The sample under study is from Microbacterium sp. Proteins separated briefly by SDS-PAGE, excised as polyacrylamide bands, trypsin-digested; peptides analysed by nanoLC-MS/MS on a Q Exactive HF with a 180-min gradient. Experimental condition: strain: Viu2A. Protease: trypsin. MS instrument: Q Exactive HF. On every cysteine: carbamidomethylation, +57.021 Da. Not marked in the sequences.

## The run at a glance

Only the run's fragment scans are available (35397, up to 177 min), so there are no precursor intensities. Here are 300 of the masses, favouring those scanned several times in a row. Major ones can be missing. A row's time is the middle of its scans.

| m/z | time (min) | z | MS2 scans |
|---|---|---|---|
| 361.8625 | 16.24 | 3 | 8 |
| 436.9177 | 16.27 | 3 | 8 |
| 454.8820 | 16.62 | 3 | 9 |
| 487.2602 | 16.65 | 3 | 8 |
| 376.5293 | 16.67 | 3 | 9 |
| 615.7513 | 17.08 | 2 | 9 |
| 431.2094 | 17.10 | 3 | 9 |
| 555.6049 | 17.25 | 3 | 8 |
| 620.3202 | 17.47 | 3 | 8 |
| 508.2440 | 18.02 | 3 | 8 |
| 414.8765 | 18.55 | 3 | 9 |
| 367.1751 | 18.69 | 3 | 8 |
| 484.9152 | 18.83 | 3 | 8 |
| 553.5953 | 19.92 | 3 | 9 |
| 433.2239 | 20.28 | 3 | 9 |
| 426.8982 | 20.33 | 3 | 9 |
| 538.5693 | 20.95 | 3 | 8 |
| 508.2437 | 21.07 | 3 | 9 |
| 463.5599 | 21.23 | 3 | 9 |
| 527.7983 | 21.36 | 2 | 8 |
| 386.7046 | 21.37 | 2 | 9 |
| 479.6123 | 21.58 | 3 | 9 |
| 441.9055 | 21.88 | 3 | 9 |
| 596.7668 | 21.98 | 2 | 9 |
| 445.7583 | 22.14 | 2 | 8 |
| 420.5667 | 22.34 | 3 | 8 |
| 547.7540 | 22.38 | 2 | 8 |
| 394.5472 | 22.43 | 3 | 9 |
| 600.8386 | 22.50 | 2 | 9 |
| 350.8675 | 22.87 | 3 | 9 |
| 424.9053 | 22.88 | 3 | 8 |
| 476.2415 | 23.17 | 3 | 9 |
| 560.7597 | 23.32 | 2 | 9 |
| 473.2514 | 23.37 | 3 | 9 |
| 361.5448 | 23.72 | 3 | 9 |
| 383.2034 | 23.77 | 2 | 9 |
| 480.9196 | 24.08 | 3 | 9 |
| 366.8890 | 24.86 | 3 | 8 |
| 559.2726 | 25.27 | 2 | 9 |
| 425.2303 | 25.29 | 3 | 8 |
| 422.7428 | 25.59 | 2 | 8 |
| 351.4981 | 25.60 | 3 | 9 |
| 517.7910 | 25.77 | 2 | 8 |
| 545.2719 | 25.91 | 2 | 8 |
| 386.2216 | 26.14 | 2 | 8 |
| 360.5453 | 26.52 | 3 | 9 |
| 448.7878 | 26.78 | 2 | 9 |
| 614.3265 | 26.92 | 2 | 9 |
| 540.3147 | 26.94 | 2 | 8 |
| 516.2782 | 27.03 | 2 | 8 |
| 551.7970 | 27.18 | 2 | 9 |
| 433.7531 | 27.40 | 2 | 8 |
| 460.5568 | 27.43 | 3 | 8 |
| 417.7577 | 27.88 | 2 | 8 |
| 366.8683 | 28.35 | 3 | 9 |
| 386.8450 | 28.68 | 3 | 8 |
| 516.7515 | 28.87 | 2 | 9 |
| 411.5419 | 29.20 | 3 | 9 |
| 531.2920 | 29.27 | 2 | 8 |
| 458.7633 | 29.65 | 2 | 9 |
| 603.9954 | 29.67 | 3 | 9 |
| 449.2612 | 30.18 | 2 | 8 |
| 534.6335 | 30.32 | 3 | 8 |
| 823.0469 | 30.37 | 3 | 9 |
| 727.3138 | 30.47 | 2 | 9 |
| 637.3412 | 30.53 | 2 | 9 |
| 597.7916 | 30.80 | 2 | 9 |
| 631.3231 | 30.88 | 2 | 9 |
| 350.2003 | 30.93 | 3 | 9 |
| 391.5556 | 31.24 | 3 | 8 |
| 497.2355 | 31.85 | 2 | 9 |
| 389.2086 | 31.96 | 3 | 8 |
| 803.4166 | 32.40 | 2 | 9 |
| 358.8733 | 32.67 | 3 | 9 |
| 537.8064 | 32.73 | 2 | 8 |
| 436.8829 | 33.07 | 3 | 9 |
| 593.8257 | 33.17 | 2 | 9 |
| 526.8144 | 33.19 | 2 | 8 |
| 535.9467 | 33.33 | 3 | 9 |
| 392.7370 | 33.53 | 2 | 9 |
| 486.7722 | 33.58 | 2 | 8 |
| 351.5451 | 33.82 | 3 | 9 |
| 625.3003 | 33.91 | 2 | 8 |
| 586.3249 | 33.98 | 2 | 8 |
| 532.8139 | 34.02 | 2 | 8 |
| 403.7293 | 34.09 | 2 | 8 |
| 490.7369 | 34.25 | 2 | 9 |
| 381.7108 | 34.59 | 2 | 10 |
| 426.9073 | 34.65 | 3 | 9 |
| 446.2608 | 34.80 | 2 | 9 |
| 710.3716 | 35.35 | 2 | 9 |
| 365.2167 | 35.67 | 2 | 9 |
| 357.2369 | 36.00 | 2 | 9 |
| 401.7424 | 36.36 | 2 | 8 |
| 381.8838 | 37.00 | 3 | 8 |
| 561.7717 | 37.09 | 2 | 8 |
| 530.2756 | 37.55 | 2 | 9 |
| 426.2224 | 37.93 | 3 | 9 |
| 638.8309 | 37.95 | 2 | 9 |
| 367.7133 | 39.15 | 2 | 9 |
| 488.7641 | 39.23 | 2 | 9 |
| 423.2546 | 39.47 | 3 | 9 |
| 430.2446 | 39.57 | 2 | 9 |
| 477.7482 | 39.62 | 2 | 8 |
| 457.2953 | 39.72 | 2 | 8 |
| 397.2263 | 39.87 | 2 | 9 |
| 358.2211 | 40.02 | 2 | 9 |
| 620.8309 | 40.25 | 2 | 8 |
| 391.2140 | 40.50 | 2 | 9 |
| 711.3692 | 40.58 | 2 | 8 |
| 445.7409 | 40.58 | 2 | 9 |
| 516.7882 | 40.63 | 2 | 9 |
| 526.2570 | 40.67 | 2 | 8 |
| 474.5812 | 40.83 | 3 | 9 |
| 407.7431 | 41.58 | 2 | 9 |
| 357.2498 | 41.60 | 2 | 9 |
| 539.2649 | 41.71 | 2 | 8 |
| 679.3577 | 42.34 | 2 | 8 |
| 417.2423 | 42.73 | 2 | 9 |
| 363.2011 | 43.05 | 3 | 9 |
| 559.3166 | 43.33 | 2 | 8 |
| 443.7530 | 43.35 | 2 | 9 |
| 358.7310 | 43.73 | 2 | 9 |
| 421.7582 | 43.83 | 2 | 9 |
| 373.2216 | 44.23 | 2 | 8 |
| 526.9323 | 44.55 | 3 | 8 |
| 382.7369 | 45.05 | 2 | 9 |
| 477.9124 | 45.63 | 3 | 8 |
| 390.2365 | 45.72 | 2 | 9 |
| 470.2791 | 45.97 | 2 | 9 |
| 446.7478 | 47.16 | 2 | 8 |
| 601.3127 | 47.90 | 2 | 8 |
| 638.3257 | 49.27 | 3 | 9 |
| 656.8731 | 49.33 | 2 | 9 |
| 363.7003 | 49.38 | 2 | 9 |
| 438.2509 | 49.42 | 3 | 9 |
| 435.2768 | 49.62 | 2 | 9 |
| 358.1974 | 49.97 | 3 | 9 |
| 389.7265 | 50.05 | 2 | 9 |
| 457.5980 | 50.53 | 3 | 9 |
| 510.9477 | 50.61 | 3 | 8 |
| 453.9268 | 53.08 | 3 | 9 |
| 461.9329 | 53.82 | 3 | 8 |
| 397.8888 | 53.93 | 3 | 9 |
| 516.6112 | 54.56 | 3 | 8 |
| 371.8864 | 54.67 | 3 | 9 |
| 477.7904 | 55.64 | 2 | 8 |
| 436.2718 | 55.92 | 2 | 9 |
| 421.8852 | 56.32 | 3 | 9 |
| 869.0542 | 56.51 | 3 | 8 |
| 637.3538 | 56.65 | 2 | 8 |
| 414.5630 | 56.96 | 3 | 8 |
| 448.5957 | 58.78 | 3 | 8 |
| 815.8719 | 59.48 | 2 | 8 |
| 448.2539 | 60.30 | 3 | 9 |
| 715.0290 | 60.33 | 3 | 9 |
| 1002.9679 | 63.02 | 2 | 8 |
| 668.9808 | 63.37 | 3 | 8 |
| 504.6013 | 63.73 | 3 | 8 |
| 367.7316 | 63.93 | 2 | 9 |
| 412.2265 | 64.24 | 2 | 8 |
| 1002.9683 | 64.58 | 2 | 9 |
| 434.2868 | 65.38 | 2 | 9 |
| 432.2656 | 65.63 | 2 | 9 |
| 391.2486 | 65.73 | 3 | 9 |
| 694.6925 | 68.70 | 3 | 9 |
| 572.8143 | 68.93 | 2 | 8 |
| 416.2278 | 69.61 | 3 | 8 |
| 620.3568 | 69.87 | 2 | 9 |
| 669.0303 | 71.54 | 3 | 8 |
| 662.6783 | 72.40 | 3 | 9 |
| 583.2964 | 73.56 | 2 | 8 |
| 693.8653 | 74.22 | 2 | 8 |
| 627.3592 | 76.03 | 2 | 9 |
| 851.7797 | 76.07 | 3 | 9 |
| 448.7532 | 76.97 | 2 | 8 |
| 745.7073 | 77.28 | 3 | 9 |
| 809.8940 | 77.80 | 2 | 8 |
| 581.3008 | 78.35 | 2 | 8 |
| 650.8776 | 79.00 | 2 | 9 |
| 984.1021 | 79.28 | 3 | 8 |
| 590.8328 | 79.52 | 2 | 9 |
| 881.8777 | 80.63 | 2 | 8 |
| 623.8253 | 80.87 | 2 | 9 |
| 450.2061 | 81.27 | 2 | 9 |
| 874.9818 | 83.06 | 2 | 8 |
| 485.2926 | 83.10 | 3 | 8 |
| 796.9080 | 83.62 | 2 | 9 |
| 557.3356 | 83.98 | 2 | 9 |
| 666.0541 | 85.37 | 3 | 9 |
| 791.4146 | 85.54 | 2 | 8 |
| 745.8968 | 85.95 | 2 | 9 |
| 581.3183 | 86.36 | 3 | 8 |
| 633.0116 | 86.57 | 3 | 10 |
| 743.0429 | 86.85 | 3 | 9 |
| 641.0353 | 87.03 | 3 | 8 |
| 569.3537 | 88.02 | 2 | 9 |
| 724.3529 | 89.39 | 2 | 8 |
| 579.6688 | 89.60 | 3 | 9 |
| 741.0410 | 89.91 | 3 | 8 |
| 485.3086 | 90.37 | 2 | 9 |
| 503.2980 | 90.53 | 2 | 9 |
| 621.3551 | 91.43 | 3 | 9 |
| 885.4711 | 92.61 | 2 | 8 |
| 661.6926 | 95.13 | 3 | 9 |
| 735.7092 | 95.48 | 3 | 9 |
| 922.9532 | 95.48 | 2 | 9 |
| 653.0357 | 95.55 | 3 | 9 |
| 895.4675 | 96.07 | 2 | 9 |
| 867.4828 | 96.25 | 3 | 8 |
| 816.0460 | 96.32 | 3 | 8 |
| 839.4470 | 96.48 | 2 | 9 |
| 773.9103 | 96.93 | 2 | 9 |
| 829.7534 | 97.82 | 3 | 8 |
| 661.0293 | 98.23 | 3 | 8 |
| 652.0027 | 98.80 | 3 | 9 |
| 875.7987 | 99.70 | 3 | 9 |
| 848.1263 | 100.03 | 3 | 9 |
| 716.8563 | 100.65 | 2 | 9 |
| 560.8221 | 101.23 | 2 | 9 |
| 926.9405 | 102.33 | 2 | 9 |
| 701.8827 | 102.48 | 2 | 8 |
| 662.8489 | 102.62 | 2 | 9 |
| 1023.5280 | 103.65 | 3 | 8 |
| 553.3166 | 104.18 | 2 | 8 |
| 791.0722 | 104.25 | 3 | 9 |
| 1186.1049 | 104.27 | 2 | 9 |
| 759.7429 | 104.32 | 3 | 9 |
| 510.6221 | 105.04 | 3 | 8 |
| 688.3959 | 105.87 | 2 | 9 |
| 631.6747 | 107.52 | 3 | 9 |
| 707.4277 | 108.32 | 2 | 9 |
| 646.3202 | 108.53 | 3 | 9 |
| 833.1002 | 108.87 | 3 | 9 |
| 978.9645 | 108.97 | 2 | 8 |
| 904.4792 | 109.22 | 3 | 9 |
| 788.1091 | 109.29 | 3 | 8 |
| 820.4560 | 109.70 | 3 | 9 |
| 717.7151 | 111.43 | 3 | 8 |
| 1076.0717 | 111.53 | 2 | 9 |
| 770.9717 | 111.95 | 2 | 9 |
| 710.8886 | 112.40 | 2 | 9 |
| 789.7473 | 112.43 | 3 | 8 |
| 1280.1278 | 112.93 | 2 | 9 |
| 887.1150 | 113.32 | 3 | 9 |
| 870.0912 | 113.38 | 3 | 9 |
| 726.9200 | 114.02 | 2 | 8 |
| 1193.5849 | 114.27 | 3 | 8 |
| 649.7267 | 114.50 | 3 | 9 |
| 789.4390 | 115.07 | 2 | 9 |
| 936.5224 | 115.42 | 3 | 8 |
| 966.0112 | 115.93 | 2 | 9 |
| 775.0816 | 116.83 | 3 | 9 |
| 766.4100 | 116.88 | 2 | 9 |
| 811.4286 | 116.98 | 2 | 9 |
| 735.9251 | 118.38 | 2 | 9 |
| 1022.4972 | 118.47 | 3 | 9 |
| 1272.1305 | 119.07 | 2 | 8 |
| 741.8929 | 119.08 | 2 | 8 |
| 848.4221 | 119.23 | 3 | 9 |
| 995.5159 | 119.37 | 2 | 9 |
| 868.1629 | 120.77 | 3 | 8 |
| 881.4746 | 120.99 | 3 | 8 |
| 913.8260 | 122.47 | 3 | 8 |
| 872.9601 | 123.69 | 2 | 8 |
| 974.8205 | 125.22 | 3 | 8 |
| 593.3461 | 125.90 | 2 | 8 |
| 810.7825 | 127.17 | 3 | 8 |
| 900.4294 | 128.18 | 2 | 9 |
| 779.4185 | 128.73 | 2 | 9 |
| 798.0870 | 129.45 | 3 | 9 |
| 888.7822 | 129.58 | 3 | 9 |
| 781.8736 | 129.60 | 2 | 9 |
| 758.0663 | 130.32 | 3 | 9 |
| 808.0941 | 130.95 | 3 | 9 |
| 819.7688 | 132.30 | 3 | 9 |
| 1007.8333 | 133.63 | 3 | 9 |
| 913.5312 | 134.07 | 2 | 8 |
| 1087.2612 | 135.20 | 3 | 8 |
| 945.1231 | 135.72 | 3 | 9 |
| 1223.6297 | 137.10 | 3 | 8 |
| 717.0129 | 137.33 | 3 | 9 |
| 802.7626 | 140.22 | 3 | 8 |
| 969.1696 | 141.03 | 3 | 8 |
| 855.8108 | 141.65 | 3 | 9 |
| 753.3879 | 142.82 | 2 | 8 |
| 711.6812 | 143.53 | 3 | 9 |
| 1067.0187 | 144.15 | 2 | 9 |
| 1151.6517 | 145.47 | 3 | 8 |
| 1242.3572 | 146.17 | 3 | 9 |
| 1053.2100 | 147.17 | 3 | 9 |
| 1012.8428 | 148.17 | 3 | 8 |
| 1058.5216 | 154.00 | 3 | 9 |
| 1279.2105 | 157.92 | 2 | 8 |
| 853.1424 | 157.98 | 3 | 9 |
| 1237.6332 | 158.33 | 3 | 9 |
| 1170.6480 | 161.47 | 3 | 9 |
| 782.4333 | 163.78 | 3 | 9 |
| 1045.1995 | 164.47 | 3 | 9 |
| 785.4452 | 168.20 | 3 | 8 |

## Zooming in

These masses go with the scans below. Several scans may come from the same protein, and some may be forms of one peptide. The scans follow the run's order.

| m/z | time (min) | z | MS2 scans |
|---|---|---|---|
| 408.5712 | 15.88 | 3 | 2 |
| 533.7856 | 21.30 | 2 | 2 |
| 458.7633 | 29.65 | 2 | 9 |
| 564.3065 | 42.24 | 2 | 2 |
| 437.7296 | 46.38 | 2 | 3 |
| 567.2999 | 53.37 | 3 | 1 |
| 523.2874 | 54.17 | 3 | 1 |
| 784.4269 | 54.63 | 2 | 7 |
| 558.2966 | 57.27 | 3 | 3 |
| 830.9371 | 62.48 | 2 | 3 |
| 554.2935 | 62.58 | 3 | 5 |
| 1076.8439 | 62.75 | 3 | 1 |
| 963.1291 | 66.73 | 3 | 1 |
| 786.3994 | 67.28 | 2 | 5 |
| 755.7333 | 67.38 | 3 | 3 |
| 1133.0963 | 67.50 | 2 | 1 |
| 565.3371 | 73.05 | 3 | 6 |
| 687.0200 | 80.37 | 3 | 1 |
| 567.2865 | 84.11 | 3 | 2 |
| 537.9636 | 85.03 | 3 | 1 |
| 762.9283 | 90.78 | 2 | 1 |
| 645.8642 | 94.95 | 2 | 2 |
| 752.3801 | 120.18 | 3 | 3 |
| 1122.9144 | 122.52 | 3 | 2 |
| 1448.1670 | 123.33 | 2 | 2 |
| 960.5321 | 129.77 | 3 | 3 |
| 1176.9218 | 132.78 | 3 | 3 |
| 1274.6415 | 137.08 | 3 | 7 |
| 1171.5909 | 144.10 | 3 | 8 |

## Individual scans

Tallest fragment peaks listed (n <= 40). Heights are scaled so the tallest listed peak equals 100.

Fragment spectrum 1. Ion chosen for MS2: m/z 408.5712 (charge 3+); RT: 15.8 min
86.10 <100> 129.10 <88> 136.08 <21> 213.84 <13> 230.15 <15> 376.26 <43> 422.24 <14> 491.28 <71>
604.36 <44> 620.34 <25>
Possible sequences:
  KAVYSAIDTKK, probability 90%
What each peak is: 86.10: immonium L/I; 129.10: y1-H2O; 491.28: y4; 604.36: y5; 376.26: y3; 620.34: b6; 136.08: immonium Y; 230.15: int TK

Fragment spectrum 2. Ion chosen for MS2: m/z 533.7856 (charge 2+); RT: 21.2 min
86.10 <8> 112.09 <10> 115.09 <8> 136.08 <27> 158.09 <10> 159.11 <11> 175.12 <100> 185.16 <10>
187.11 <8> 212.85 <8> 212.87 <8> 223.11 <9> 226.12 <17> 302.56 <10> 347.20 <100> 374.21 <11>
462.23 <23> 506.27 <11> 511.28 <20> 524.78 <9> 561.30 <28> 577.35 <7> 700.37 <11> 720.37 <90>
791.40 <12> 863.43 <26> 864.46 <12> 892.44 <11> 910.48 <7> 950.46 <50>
Possible sequences:
  VSYRVDATR, probability 99%
What each peak is: 175.12: y1; 347.20: y3; 720.37: b6; 950.46: y8-NH3; 561.30: y5; 136.08: immonium Y; 863.43: y7-NH3; 462.23: y4; 791.40: b7; 864.46: a8; 892.44: b8; 700.37: y6-NH3; 506.27: b4; 159.11: a2; 112.09: immonium R-NH3; 158.09: y1-NH3; 524.78: prec-H2O++; 223.11: y4-NH3++; 187.11: b2

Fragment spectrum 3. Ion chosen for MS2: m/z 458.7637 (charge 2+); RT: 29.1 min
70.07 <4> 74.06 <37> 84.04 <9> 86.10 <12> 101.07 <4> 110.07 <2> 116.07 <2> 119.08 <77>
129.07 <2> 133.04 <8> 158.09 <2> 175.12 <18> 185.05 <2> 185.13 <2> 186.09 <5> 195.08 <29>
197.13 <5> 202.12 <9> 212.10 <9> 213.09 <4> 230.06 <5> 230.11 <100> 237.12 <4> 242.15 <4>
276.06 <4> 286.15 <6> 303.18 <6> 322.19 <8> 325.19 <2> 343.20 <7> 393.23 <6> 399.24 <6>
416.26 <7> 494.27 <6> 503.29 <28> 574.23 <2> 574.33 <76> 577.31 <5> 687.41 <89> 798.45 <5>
Possible sequences:
  TQIASLQR, probability 99%
What each peak is: 230.11: b2; 687.41: y6; 574.33: y5; 74.06: a1; 503.29: y4; 175.12: y1; 86.10: immonium L/I; 84.04: immonium Q-NH3; 202.12: a2; 212.10: b2-H2O; 343.20: b3; 416.26: y3; 303.18: y2; 399.24: y3-NH3; 286.15: y2-NH3; 798.45: y7-NH3; 242.15: int QI; 213.09: b2-NH3; 101.07: immonium Q; 158.09: y1-NH3; 325.19: b3-H2O; 185.13: int IA

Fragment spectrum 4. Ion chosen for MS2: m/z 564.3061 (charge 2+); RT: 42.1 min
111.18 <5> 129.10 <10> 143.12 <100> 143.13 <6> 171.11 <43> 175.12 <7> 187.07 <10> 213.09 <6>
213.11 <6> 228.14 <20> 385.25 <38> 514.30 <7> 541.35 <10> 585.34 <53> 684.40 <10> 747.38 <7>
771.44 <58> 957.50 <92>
Possible sequences:
  AVGESVAEPLR, probability 99%
What each peak is: 143.12: a2; 957.50: y9; 771.44: y7; 585.34: y5; 171.11: b2; 385.25: y3; 228.14: b3; 187.07: int GE; 684.40: y6; 514.30: y4; 175.12: y1

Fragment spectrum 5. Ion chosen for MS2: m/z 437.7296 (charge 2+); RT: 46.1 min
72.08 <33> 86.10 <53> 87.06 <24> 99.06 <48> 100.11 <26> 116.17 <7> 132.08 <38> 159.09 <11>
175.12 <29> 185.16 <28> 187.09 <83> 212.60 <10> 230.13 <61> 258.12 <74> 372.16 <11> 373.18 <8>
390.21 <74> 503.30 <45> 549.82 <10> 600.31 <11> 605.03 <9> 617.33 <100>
Possible sequences:
  AWNLGTGR, probability 99%
What each peak is: 617.33: y6; 390.21: y4; 258.12: b2; 230.13: a2; 86.10: immonium L/I; 503.30: y5; 175.12: y1; 87.06: immonium N; 600.31: y6-NH3; 372.16: b3; 159.09: immonium W; 373.18: y4-NH3

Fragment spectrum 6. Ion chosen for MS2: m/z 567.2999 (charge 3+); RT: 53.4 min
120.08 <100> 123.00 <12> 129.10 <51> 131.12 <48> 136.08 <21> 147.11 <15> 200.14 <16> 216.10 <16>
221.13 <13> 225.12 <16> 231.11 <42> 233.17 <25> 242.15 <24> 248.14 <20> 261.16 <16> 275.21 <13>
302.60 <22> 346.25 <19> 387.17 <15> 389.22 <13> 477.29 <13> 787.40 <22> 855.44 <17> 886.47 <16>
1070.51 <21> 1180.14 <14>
Possible sequences:
  IQQFLSQNTYMAKK, probability 99%
What each peak is: 120.08: immonium F; 129.10: y1-H2O; 233.17: int FL-CO; 242.15: b2; 136.08: immonium Y; 1070.51: y9; 346.25: y3; 855.44: y7; 200.14: int AK; 216.10: int SQ; 225.12: b2-NH3; 261.16: int FL; 147.11: y1; 389.22: int QFL; 275.21: y2; 477.29: y4

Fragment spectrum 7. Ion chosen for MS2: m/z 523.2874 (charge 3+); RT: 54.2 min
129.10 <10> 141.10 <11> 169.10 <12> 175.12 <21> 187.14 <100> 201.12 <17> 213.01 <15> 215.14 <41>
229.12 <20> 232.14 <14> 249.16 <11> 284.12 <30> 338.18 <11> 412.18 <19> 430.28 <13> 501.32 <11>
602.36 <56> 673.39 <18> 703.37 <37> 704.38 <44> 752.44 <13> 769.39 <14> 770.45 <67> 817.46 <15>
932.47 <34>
Possible sequences:
  TLTAPADQPATAVVGR, probability 99%
What each peak is: 187.14: a2; 770.45: y8; 602.36: y6; 215.14: b2; 284.12: int PAD; 175.12: y1; 412.18: int PADQ; 673.39: y7; 232.14: y2; 752.44: y8-H2O; 430.28: y4; 169.10: int AP; 141.10: int AP-CO; 501.32: y5

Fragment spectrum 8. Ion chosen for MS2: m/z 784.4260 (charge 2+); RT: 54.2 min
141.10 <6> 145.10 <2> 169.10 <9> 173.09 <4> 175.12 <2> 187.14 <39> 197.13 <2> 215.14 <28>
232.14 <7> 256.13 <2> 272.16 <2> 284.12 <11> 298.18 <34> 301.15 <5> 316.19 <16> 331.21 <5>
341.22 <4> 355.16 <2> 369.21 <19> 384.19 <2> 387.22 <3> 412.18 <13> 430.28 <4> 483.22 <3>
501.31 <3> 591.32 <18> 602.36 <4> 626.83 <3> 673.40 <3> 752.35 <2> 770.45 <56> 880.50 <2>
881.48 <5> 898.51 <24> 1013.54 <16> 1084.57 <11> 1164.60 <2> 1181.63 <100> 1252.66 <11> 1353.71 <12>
The same neutral mass as scan 7, in a different charge state and at about the same time. The peaks in common include scan 7's b2, y1, y2, y4, y5, y6, y7 and y8.
Possible sequences:
  TLTAPADQPATAVVGR, probability 99%
What each peak is: 1181.63: y12; 770.45: y8; 187.14: a2; 298.18: b3-H2O; 215.14: b2; 898.51: y9; 369.21: b4-H2O; 591.32: y12++; 316.19: b3; 1013.54: y10; 412.18: int PADQ; 1353.71: y14; 1084.57: y11; 1252.66: y13; 284.12: int PAD; 169.10: int AP; 232.14: y2; 141.10: int AP-CO; 331.21: y3; 881.48: y9-NH3; 430.28: y4; 602.36: y6; 173.09: int TA; 673.40: y7; 387.22: b4; 501.31: y5; 626.83: y13++; 145.10: int TA-CO; 272.16: int TAV; 355.16: int APAD; 197.13: b2-H2O; 880.50: y9-H2O; 1164.60: y12-NH3; 175.12: y1

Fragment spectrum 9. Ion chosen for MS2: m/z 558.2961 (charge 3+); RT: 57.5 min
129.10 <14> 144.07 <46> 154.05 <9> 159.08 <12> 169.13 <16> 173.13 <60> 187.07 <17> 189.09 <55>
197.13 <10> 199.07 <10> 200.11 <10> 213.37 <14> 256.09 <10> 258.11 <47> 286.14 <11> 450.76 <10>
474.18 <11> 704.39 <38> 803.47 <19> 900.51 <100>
Possible sequences:
  DTGEAISVPVGDVTKGK, probability 90%
What each peak is: 900.51: y9; 189.09: a2; 258.11: int GEA; 704.39: y7; 803.47: y8; 187.07: int GE; 169.13: int VP-CO; 129.10: y1-H2O; 159.08: int TG; 474.18: b5; 197.13: int VP; 450.76: y9++; 256.09: b3-H2O; 199.07: b2-H2O

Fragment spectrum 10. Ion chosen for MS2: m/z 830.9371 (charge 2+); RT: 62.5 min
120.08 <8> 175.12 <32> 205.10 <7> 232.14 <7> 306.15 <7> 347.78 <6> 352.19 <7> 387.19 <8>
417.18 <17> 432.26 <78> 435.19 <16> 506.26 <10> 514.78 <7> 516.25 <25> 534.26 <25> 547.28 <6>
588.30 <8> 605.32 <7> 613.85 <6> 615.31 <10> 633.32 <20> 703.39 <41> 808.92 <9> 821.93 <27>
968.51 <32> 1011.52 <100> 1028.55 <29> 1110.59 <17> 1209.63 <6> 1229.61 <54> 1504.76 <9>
Possible sequences:
  FGTEVVPLDRDTVGR, probability 99%
What each peak is: 1011.52: y9-NH3; 432.26: y4; 1229.61: b11; 703.39: y6; 175.12: y1; 1028.55: y9; 821.93: prec-H2O++; 534.26: b5; 516.25: b5-H2O; 633.32: b6; 417.18: b4-H2O; 1110.59: y10-NH3; 435.19: b4; 615.31: b11++; 506.26: y9-NH3++; 120.08: immonium F; 387.19: int GTEV; 514.78: y9++; 306.15: b3; 605.32: y11-NH3++; 205.10: b2; 232.14: y2; 547.28: y5; 613.85: y11++

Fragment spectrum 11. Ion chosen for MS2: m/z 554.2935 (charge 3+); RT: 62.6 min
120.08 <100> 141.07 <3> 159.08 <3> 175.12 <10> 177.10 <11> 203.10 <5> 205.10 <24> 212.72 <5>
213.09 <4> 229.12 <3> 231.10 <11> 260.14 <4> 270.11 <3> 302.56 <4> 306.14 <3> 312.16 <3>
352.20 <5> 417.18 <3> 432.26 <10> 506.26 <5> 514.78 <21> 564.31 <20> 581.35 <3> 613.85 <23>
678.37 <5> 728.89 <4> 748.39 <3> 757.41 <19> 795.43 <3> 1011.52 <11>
Same neutral mass as scan 10, in a different charge state and at about the same time. The peaks in common include that scan's b2, b3, y1, y4, y9++ and y11++.
Possible sequences:
  FGTEVVPLDRDTVGR, probability 99%
What each peak is: 120.08: immonium F; 205.10: b2; 613.85: y11++; 514.78: y9++; 564.31: y10++; 757.41: y14++; 231.10: int TE; 1011.52: y9-NH3; 177.10: a2; 432.26: y4; 175.12: y1; 352.20: y6++; 506.26: y9-NH3++; 678.37: y12++; 203.10: int TE-CO; 213.09: int TE-H2O; 728.89: y13++; 748.39: y14-H2O++; 229.12: int EV; 417.18: b4-H2O; 306.14: b3; 159.08: int GT; 141.07: int GT-H2O

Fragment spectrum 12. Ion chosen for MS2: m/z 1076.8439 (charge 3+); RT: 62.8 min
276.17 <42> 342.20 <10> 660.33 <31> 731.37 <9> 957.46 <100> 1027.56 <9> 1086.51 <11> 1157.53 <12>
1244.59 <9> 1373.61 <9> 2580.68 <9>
Possible sequences:
  LLDAAGGTTARPTIDDTADESAEPEAPATDTR, probability 90%
What each peak is: 957.46: y9; 276.17: y2; 660.33: y6; 1157.53: y11; 1086.51: y10; 342.20: b3; 1373.61: y13; 731.37: y7; 1244.59: y12; 1027.56: b11

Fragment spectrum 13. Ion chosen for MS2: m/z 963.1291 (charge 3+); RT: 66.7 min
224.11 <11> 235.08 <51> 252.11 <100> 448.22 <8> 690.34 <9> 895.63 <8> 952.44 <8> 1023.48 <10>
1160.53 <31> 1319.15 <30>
Possible sequences:
  NHPNAGETVTLAASAGHVHAFDIESGER, probability 60%
What each peak is: 252.11: b2; 235.08: b2-NH3; 1160.53: y10; 224.11: a2; 1023.48: y9; 690.34: y6; 448.22: y4; 952.44: y8

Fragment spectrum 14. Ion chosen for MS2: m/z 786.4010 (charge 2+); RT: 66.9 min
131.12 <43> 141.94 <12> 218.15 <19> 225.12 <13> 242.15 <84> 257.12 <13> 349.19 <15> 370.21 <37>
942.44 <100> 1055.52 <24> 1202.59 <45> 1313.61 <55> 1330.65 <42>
Relative to scan 6, this peptide measures about 128.09 Da lighter. Shared peaks include that scan's b2. Shifted by that mass: that scan's y3 to 218.15 (y2 here), y9 to 942.44 (y8 here).
Possible sequences:
  IQQFLSQNTYMAK, probability 99%
What each peak is: 942.44: y8; 242.15: b2; 1313.61: y11-NH3; 1202.59: y10; 1330.65: y11; 370.21: b3; 1055.52: y9; 218.15: y2; 349.19: y3; 225.12: b2-NH3; 257.12: int QQ

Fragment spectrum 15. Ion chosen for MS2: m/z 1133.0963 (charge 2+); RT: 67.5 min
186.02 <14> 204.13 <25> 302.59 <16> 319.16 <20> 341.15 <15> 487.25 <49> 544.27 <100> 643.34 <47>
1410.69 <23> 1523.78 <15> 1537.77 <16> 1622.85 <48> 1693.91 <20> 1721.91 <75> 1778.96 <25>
Possible sequences:
  ANGSQVTVGVRPEDIVVGPADGK, probability 90%
What each peak is: 544.27: y6; 1721.91: b17; 487.25: y5; 1622.85: b16; 643.34: y7; 1778.96: b18; 204.13: y2; 1410.69: b14; 319.16: y3; 1693.91: a17; 341.15: int GPAD; 1523.78: b15

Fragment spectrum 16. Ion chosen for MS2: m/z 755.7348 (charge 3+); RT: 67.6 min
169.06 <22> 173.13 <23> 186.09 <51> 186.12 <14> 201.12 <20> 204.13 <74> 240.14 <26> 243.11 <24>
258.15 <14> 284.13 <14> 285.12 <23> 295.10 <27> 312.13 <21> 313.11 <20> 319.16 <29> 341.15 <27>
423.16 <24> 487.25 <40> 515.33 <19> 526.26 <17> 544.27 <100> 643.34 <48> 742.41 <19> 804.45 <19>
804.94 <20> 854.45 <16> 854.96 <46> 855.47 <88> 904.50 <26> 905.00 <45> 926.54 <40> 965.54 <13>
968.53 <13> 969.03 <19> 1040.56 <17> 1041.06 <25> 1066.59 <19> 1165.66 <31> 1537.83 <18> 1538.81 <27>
The same neutral mass as scan 15, at another charge and at about the same time. Shared peaks include that scan's y2, y3, y5, y6 and y7.
Possible sequences:
  ANGSQVTVGVRPEDIVVGPADGK, probability 99%
What each peak is: 544.27: y6; 855.47: y17++ isotope; 204.13: y2; 186.09: b2; 643.34: y7; 854.96: y17++; 905.00: y18++ isotope; 487.25: y5; 319.16: y3; 341.15: int GPAD; 904.50: y18++; 240.14: int TVG-H2O; 1041.06: y21++ isotope; 243.11: b3; 173.13: int VT-CO; 169.06: b2-NH3; 312.13: b4-H2O; 804.94: y16++ isotope; 201.12: int VT; 313.11: b4-NH3; 742.41: y8; 804.45: y16++; 969.03: y19++ isotope; 526.26: y6-H2O; 1040.56: y21++; 186.12: y2-H2O; 258.15: int TVG; 284.13: int PAD; 968.53: y19++

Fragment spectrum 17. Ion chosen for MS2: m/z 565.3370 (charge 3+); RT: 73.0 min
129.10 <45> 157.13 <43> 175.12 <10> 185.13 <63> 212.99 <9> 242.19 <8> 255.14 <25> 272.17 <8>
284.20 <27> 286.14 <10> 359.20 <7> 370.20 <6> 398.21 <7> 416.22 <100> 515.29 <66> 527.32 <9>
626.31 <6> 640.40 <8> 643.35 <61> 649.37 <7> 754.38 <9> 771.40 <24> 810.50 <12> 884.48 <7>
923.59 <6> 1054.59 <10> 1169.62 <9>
Possible sequences:
  IAVLKDGLLQQVGSPR, probability 99%
What each peak is: 416.22: y4; 515.29: y5; 185.13: b2; 643.35: y6; 157.13: a2; 284.20: b3; 255.14: y2-NH3; 771.40: y7; 810.50: b8; 286.14: int DGL; 175.12: y1; 1054.59: y10; 1169.62: y11; 754.38: y7-NH3; 272.17: y2; 640.40: b6; 242.19: int LK; 649.37: y12++; 359.20: y3; 398.21: y4-H2O; 884.48: y8; 923.59: b9; 370.20: int LQQ

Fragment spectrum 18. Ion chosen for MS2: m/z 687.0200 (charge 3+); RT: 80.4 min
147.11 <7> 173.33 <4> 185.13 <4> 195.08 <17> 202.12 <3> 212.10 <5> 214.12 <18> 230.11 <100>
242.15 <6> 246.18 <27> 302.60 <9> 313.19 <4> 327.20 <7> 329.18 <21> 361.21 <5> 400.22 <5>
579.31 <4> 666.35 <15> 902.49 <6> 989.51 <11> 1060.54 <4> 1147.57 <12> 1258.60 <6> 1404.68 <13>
Possible sequences:
  TQVAAALEQSASHVSFADVK, probability 99%
What each peak is: 230.11: b2; 246.18: y2; 329.18: b3; 214.12: int AAA; 666.35: y6; 1404.68: y13; 1147.57: y11; 989.51: y9; 147.11: y1; 327.20: int AAAL; 1258.60: y12-NH3; 902.49: y8; 242.15: int VAA; 212.10: b2-H2O; 361.21: y3; 400.22: b4; 313.19: int VAAA; 185.13: int AL; 1060.54: y10; 579.31: y5; 202.12: a2

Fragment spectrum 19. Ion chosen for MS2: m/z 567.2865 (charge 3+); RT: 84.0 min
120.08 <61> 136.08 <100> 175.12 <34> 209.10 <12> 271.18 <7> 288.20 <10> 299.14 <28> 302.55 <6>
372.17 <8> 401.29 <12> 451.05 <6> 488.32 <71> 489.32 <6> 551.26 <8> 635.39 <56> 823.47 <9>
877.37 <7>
Possible sequences:
  YYAHNLDSTFSLLR, probability 90%
What each peak is: 136.08: immonium Y; 488.32: y4; 120.08: immonium F; 635.39: y5; 175.12: y1; 299.14: a2; 209.10: int AH; 401.29: y3; 288.20: y2; 823.47: y7; 372.17: int YAH; 271.18: y2-NH3

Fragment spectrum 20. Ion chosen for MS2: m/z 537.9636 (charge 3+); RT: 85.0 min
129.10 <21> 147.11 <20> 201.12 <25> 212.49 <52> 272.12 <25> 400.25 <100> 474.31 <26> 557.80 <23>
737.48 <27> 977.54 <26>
Possible sequences:
  IDGVLHEFSTIPGVK, probability 90%
What each peak is: 400.25: y4; 977.54: y9; 201.12: a2; 272.12: int DGV; 557.80: y10++; 129.10: y1-H2O; 147.11: y1

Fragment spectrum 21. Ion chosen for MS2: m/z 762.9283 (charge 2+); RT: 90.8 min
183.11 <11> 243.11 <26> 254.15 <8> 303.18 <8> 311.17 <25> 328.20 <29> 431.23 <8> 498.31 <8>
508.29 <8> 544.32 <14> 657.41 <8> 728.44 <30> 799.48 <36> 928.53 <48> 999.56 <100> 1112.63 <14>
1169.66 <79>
Possible sequences:
  GGAGLGLAEAAILQQR, probability 99%
What each peak is: 999.56: y9; 1169.66: y11; 928.53: y8; 799.48: y7; 728.44: y6; 243.11: b4; 544.32: y4; 1112.63: y10; 303.18: y2; 508.29: b7-H2O; 431.23: y3; 657.41: y5

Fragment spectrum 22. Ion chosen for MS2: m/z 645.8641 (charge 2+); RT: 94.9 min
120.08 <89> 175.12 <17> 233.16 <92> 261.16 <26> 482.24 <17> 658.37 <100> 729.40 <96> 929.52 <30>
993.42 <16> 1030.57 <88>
Possible sequences:
  IFTSLAPVWTR, probability 99%
What each peak is: 658.37: y5; 729.40: y6; 233.16: a2; 120.08: immonium F; 1030.57: y9; 929.52: y8; 261.16: b2; 175.12: y1

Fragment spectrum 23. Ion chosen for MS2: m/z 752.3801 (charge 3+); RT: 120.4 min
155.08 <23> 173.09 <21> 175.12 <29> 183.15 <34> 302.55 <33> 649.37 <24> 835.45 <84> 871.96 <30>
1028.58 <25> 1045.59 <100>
Possible sequences:
  ATPGADEREPWPLWEVFVR, probability 90%
What each peak is: 1045.59: y8; 835.45: y6; 871.96: y13++; 175.12: y1; 649.37: y5; 155.08: b2-H2O; 173.09: b2

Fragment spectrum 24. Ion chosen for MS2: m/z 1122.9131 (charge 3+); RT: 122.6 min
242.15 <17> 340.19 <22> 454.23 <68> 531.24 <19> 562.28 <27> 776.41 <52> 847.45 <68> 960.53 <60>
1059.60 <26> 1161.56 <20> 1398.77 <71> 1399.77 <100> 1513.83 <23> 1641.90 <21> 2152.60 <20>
Possible sequences:
  TGSGEVTAADISAPAGVEIQNPELVIATLNETAK, probability 60%
What each peak is: 1399.77: y13 isotope; 1398.77: y13; 454.23: int NPEL; 847.45: y8; 960.53: y9; 776.41: y7; 562.28: y5; 1059.60: y10; 340.19: int PEL; 531.24: b6

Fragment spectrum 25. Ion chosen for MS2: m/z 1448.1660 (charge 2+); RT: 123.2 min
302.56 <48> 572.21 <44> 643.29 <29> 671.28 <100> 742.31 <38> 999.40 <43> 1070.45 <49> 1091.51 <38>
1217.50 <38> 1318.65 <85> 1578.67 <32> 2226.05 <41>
Possible sequences:
  GDFDHVAEQAFFNVGGISDVEEQWAK, probability 90%
What each peak is: 671.28: b6; 1318.65: y12; 1070.45: b10; 572.21: b5; 999.40: b9; 1091.51: y9; 742.31: b7

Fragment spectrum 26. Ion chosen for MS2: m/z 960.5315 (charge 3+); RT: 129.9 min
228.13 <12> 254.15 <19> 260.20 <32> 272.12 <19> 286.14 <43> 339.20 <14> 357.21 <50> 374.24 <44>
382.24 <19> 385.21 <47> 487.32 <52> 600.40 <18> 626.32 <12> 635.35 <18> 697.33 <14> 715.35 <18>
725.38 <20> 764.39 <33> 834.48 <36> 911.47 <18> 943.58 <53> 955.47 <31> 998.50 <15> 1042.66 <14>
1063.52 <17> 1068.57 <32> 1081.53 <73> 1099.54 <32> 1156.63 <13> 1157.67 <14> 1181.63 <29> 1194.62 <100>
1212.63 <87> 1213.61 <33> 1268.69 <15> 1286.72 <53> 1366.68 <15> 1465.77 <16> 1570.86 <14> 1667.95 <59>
Possible sequences:
  IDGVLHEFSTIPGVKEDVTEIILNIK, probability 99%
What each peak is: 1194.62: b11-H2O; 1212.63: b11; 1081.53: b10-H2O; 1667.95: y15; 943.58: y8; 1286.72: y11; 487.32: y4; 357.21: y3-NH3; 385.21: b4; 374.24: y3; 286.14: b3; 834.48: y15++; 764.39: b7; 1099.54: b10; 260.20: y2; 382.24: int PGVK; 272.12: int DGV; 254.15: int PGV; 635.35: b6; 911.47: b8; 600.40: y5; 1465.77: b14; 998.50: b9; 1268.69: y11-H2O; 1042.66: y9; 1157.67: y10; 626.32: int PGVKED; 228.13: int LN

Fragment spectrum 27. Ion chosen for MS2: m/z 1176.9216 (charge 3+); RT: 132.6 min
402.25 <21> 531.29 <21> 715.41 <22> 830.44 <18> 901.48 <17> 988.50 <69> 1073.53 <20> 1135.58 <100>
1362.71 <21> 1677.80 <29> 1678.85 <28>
Possible sequences:
  DLYEKPNNVFVAGFIGSPAM[Oxidation]NLFSADLAEGGIR, probability 90%
What each peak is: 1135.58: y11; 988.50: y10; 1677.80: y16; 715.41: y7; 402.25: y4; 531.29: y5; 1362.71: y13; 1073.53: b9; 830.44: y8; 901.48: y9

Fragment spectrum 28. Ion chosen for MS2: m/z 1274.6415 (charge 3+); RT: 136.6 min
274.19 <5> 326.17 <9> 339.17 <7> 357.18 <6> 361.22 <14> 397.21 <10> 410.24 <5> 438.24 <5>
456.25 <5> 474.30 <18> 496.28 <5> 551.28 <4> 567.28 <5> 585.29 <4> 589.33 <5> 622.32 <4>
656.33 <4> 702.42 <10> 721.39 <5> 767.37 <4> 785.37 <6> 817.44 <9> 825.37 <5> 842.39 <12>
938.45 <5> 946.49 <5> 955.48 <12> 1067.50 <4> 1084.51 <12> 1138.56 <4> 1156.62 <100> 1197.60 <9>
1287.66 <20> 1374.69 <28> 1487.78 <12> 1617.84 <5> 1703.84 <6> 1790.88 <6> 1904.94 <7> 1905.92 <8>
Possible sequences:
  ELNVEAEGIEIGPAPVEAVNSSELSMPIEDLDLSVR, probability 99%
What each peak is: 1156.62: y10; 1374.69: y12; 1287.66: y11; 474.30: y4; 361.22: y3; 1487.78: y13; 1084.51: b10; 955.48: b9; 842.39: b8; 702.42: y6; 397.21: int EIGP; 1197.60: b11; 817.44: y7; 326.17: int PVE; 1904.94: y17; 339.17: b3-H2O; 357.18: b3; 1790.88: y16; 1703.84: y15; 785.37: b7; 938.45: b9-NH3; 589.33: y5; 496.28: int PVEAV; 946.49: y8; 274.19: y2; 567.28: b5-H2O; 456.25: b4; 438.24: b4-H2O; 825.37: b8-NH3; 656.33: b6; 585.29: b5

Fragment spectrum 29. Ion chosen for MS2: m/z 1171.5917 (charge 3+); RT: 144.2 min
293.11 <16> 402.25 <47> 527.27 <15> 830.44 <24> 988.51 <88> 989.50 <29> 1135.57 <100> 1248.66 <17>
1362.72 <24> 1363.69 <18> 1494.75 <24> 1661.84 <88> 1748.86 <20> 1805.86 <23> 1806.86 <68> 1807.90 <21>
Against scan 27, the neutral mass is about 15.99 Da lighter. Recurring here: that scan's y4, y8, y10, y11 and y13. Moved by the same mass: that scan's y16 to 1661.84.
Possible sequences:
  DLYEKPNNVFVAGFIGSPAMNLFSADLAEGGIR, probability 90%
What each peak is: 1135.57: y11; 1661.84: y16; 988.51: y10; 402.25: y4; 830.44: y8; 1362.72: y13; 1805.86: y18; 1748.86: y17; 1248.66: y12; 293.11: int YE; 527.27: int PAMNL

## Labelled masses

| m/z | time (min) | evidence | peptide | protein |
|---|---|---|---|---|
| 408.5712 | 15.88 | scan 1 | KAVYSAIDTKK | ABC transporter substrate-binding protein (A0AAJ5VBA7) |
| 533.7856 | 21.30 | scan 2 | VSYRVDATR | DNA-directed RNA polymerase subunit alpha (A0ACD4B485) |
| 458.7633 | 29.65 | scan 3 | TQIASLQR | ugpC |
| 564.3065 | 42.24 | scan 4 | AVGESVAEPLR | galE |
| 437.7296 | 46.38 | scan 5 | AWNLGTGR | galE |
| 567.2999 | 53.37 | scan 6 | IQQFLSQNTYMAKK | atpD |
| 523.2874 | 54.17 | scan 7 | TLTAPADQPATAVVGR | atpD |
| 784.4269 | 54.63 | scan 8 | TLTAPADQPATAVVGR | atpD |
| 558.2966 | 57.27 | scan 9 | DTGEAISVPVGDVTKGK | atpD |
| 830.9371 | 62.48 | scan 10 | FGTEVVPLDRDTVGR | ugpC |
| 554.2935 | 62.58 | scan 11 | FGTEVVPLDRDTVGR | ugpC |
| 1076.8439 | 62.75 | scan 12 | LLDAAGGTTARPTIDDTADESAEPEAPATDTR | Cytochrome c biogenesis protein ResB (A0A4Y4BBB3) |
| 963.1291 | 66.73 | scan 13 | NHPNAGETVTLAASAGHVHAFDIESGER (uncertain) | ugpC, if the peptide is right |
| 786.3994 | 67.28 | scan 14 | IQQFLSQNTYMAK | atpD |
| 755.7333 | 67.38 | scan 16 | ANGSQVTVGVRPEDIVVGPADGK | ugpC |
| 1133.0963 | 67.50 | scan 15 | ANGSQVTVGVRPEDIVVGPADGK | ugpC |
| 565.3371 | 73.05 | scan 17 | IAVLKDGLLQQVGSPR | ugpC |
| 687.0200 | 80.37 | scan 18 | TQVAAALEQSASHVSFADVK | DUF3107 domain-containing protein (A0ACD4B336) |
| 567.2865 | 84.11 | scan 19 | YYAHNLDSTFSLLR | galE |
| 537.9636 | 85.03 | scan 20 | IDGVLHEFSTIPGVK | DNA-directed RNA polymerase subunit alpha (A0ACD4B485) |
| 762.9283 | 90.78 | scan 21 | GGAGLGLAEAAILQQR | Acyl-CoA/acyl-ACP dehydrogenase (A0AAJ5SKD5) |
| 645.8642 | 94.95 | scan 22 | IFTSLAPVWTR | Acyl-CoA/acyl-ACP dehydrogenase (A0AAJ5SKD5) |
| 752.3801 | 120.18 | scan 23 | ATPGADEREPWPLWEVFVR | paaB |
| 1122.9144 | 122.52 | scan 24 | TGSGEVTAADISAPAGVEIQNPELVIATLNETAK (uncertain) | DNA-directed RNA polymerase subunit alpha (A0ACD4B485), if the peptide is right |
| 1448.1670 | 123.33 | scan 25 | GDFDHVAEQAFFNVGGISDVEEQWAK | atpD |
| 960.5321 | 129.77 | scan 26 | IDGVLHEFSTIPGVKEDVTEIILNIK | DNA-directed RNA polymerase subunit alpha (A0ACD4B485) |
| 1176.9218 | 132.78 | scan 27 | DLYEKPNNVFVAGFIGSPAM[Oxidation]NLFSADLAEGGIR | ugpC |
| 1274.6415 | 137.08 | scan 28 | ELNVEAEGIEIGPAPVEAVNSSELSMPIEDLDLSVR | DNA-directed RNA polymerase subunit alpha (A0ACD4B485) |
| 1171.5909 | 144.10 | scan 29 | DLYEKPNNVFVAGFIGSPAMNLFSADLAEGGIR | ugpC |

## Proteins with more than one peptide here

- Scans 2, 20, 26 and 28: 4 peptides of DNA-directed RNA polymerase subunit alpha (NMQ05_14460, A0ACD4B485, Microbacterium maritypicum). These scans cover residues 56-81, 174-182 and 224-259 of its 329 residues. Scan 24 may belong here too.
- Scans 3, 10, 11, 15, 16, 17, 27 and 29: 5 peptides of Sn-glycerol-3-phosphate ABC transporter ATP-binding protein UgpC (ugpC, A0ACD4B422, Microbacterium maritypicum). These scans cover residues 176-183 and 206-292 of its 367 residues. Scan 13 may belong here too.
- Scans 4, 5 and 19: 3 peptides of UDP-glucose 4-epimerase (galE, A0AAJ5SHB1, Microbacterium maritypicum). These scans cover residues 85-109 and 258-265 of its 338 residues.
- Scans 6, 7, 8, 9, 14 and 25: 5 peptides of F0F1 ATP synthase subunit beta (atpD, A0ACD4B2A3, Microbacterium maritypicum). These scans cover residues 2-17, 87-103, 416-429 and 453-478 of its 484 residues.
- Scans 21 and 22: 2 peptides of Acyl-CoA/acyl-ACP dehydrogenase (PWF71_12185, A0AAJ5SKD5, Microbacterium maritypicum). These scans cover residues 54-69 and 150-160 of its 386 residues.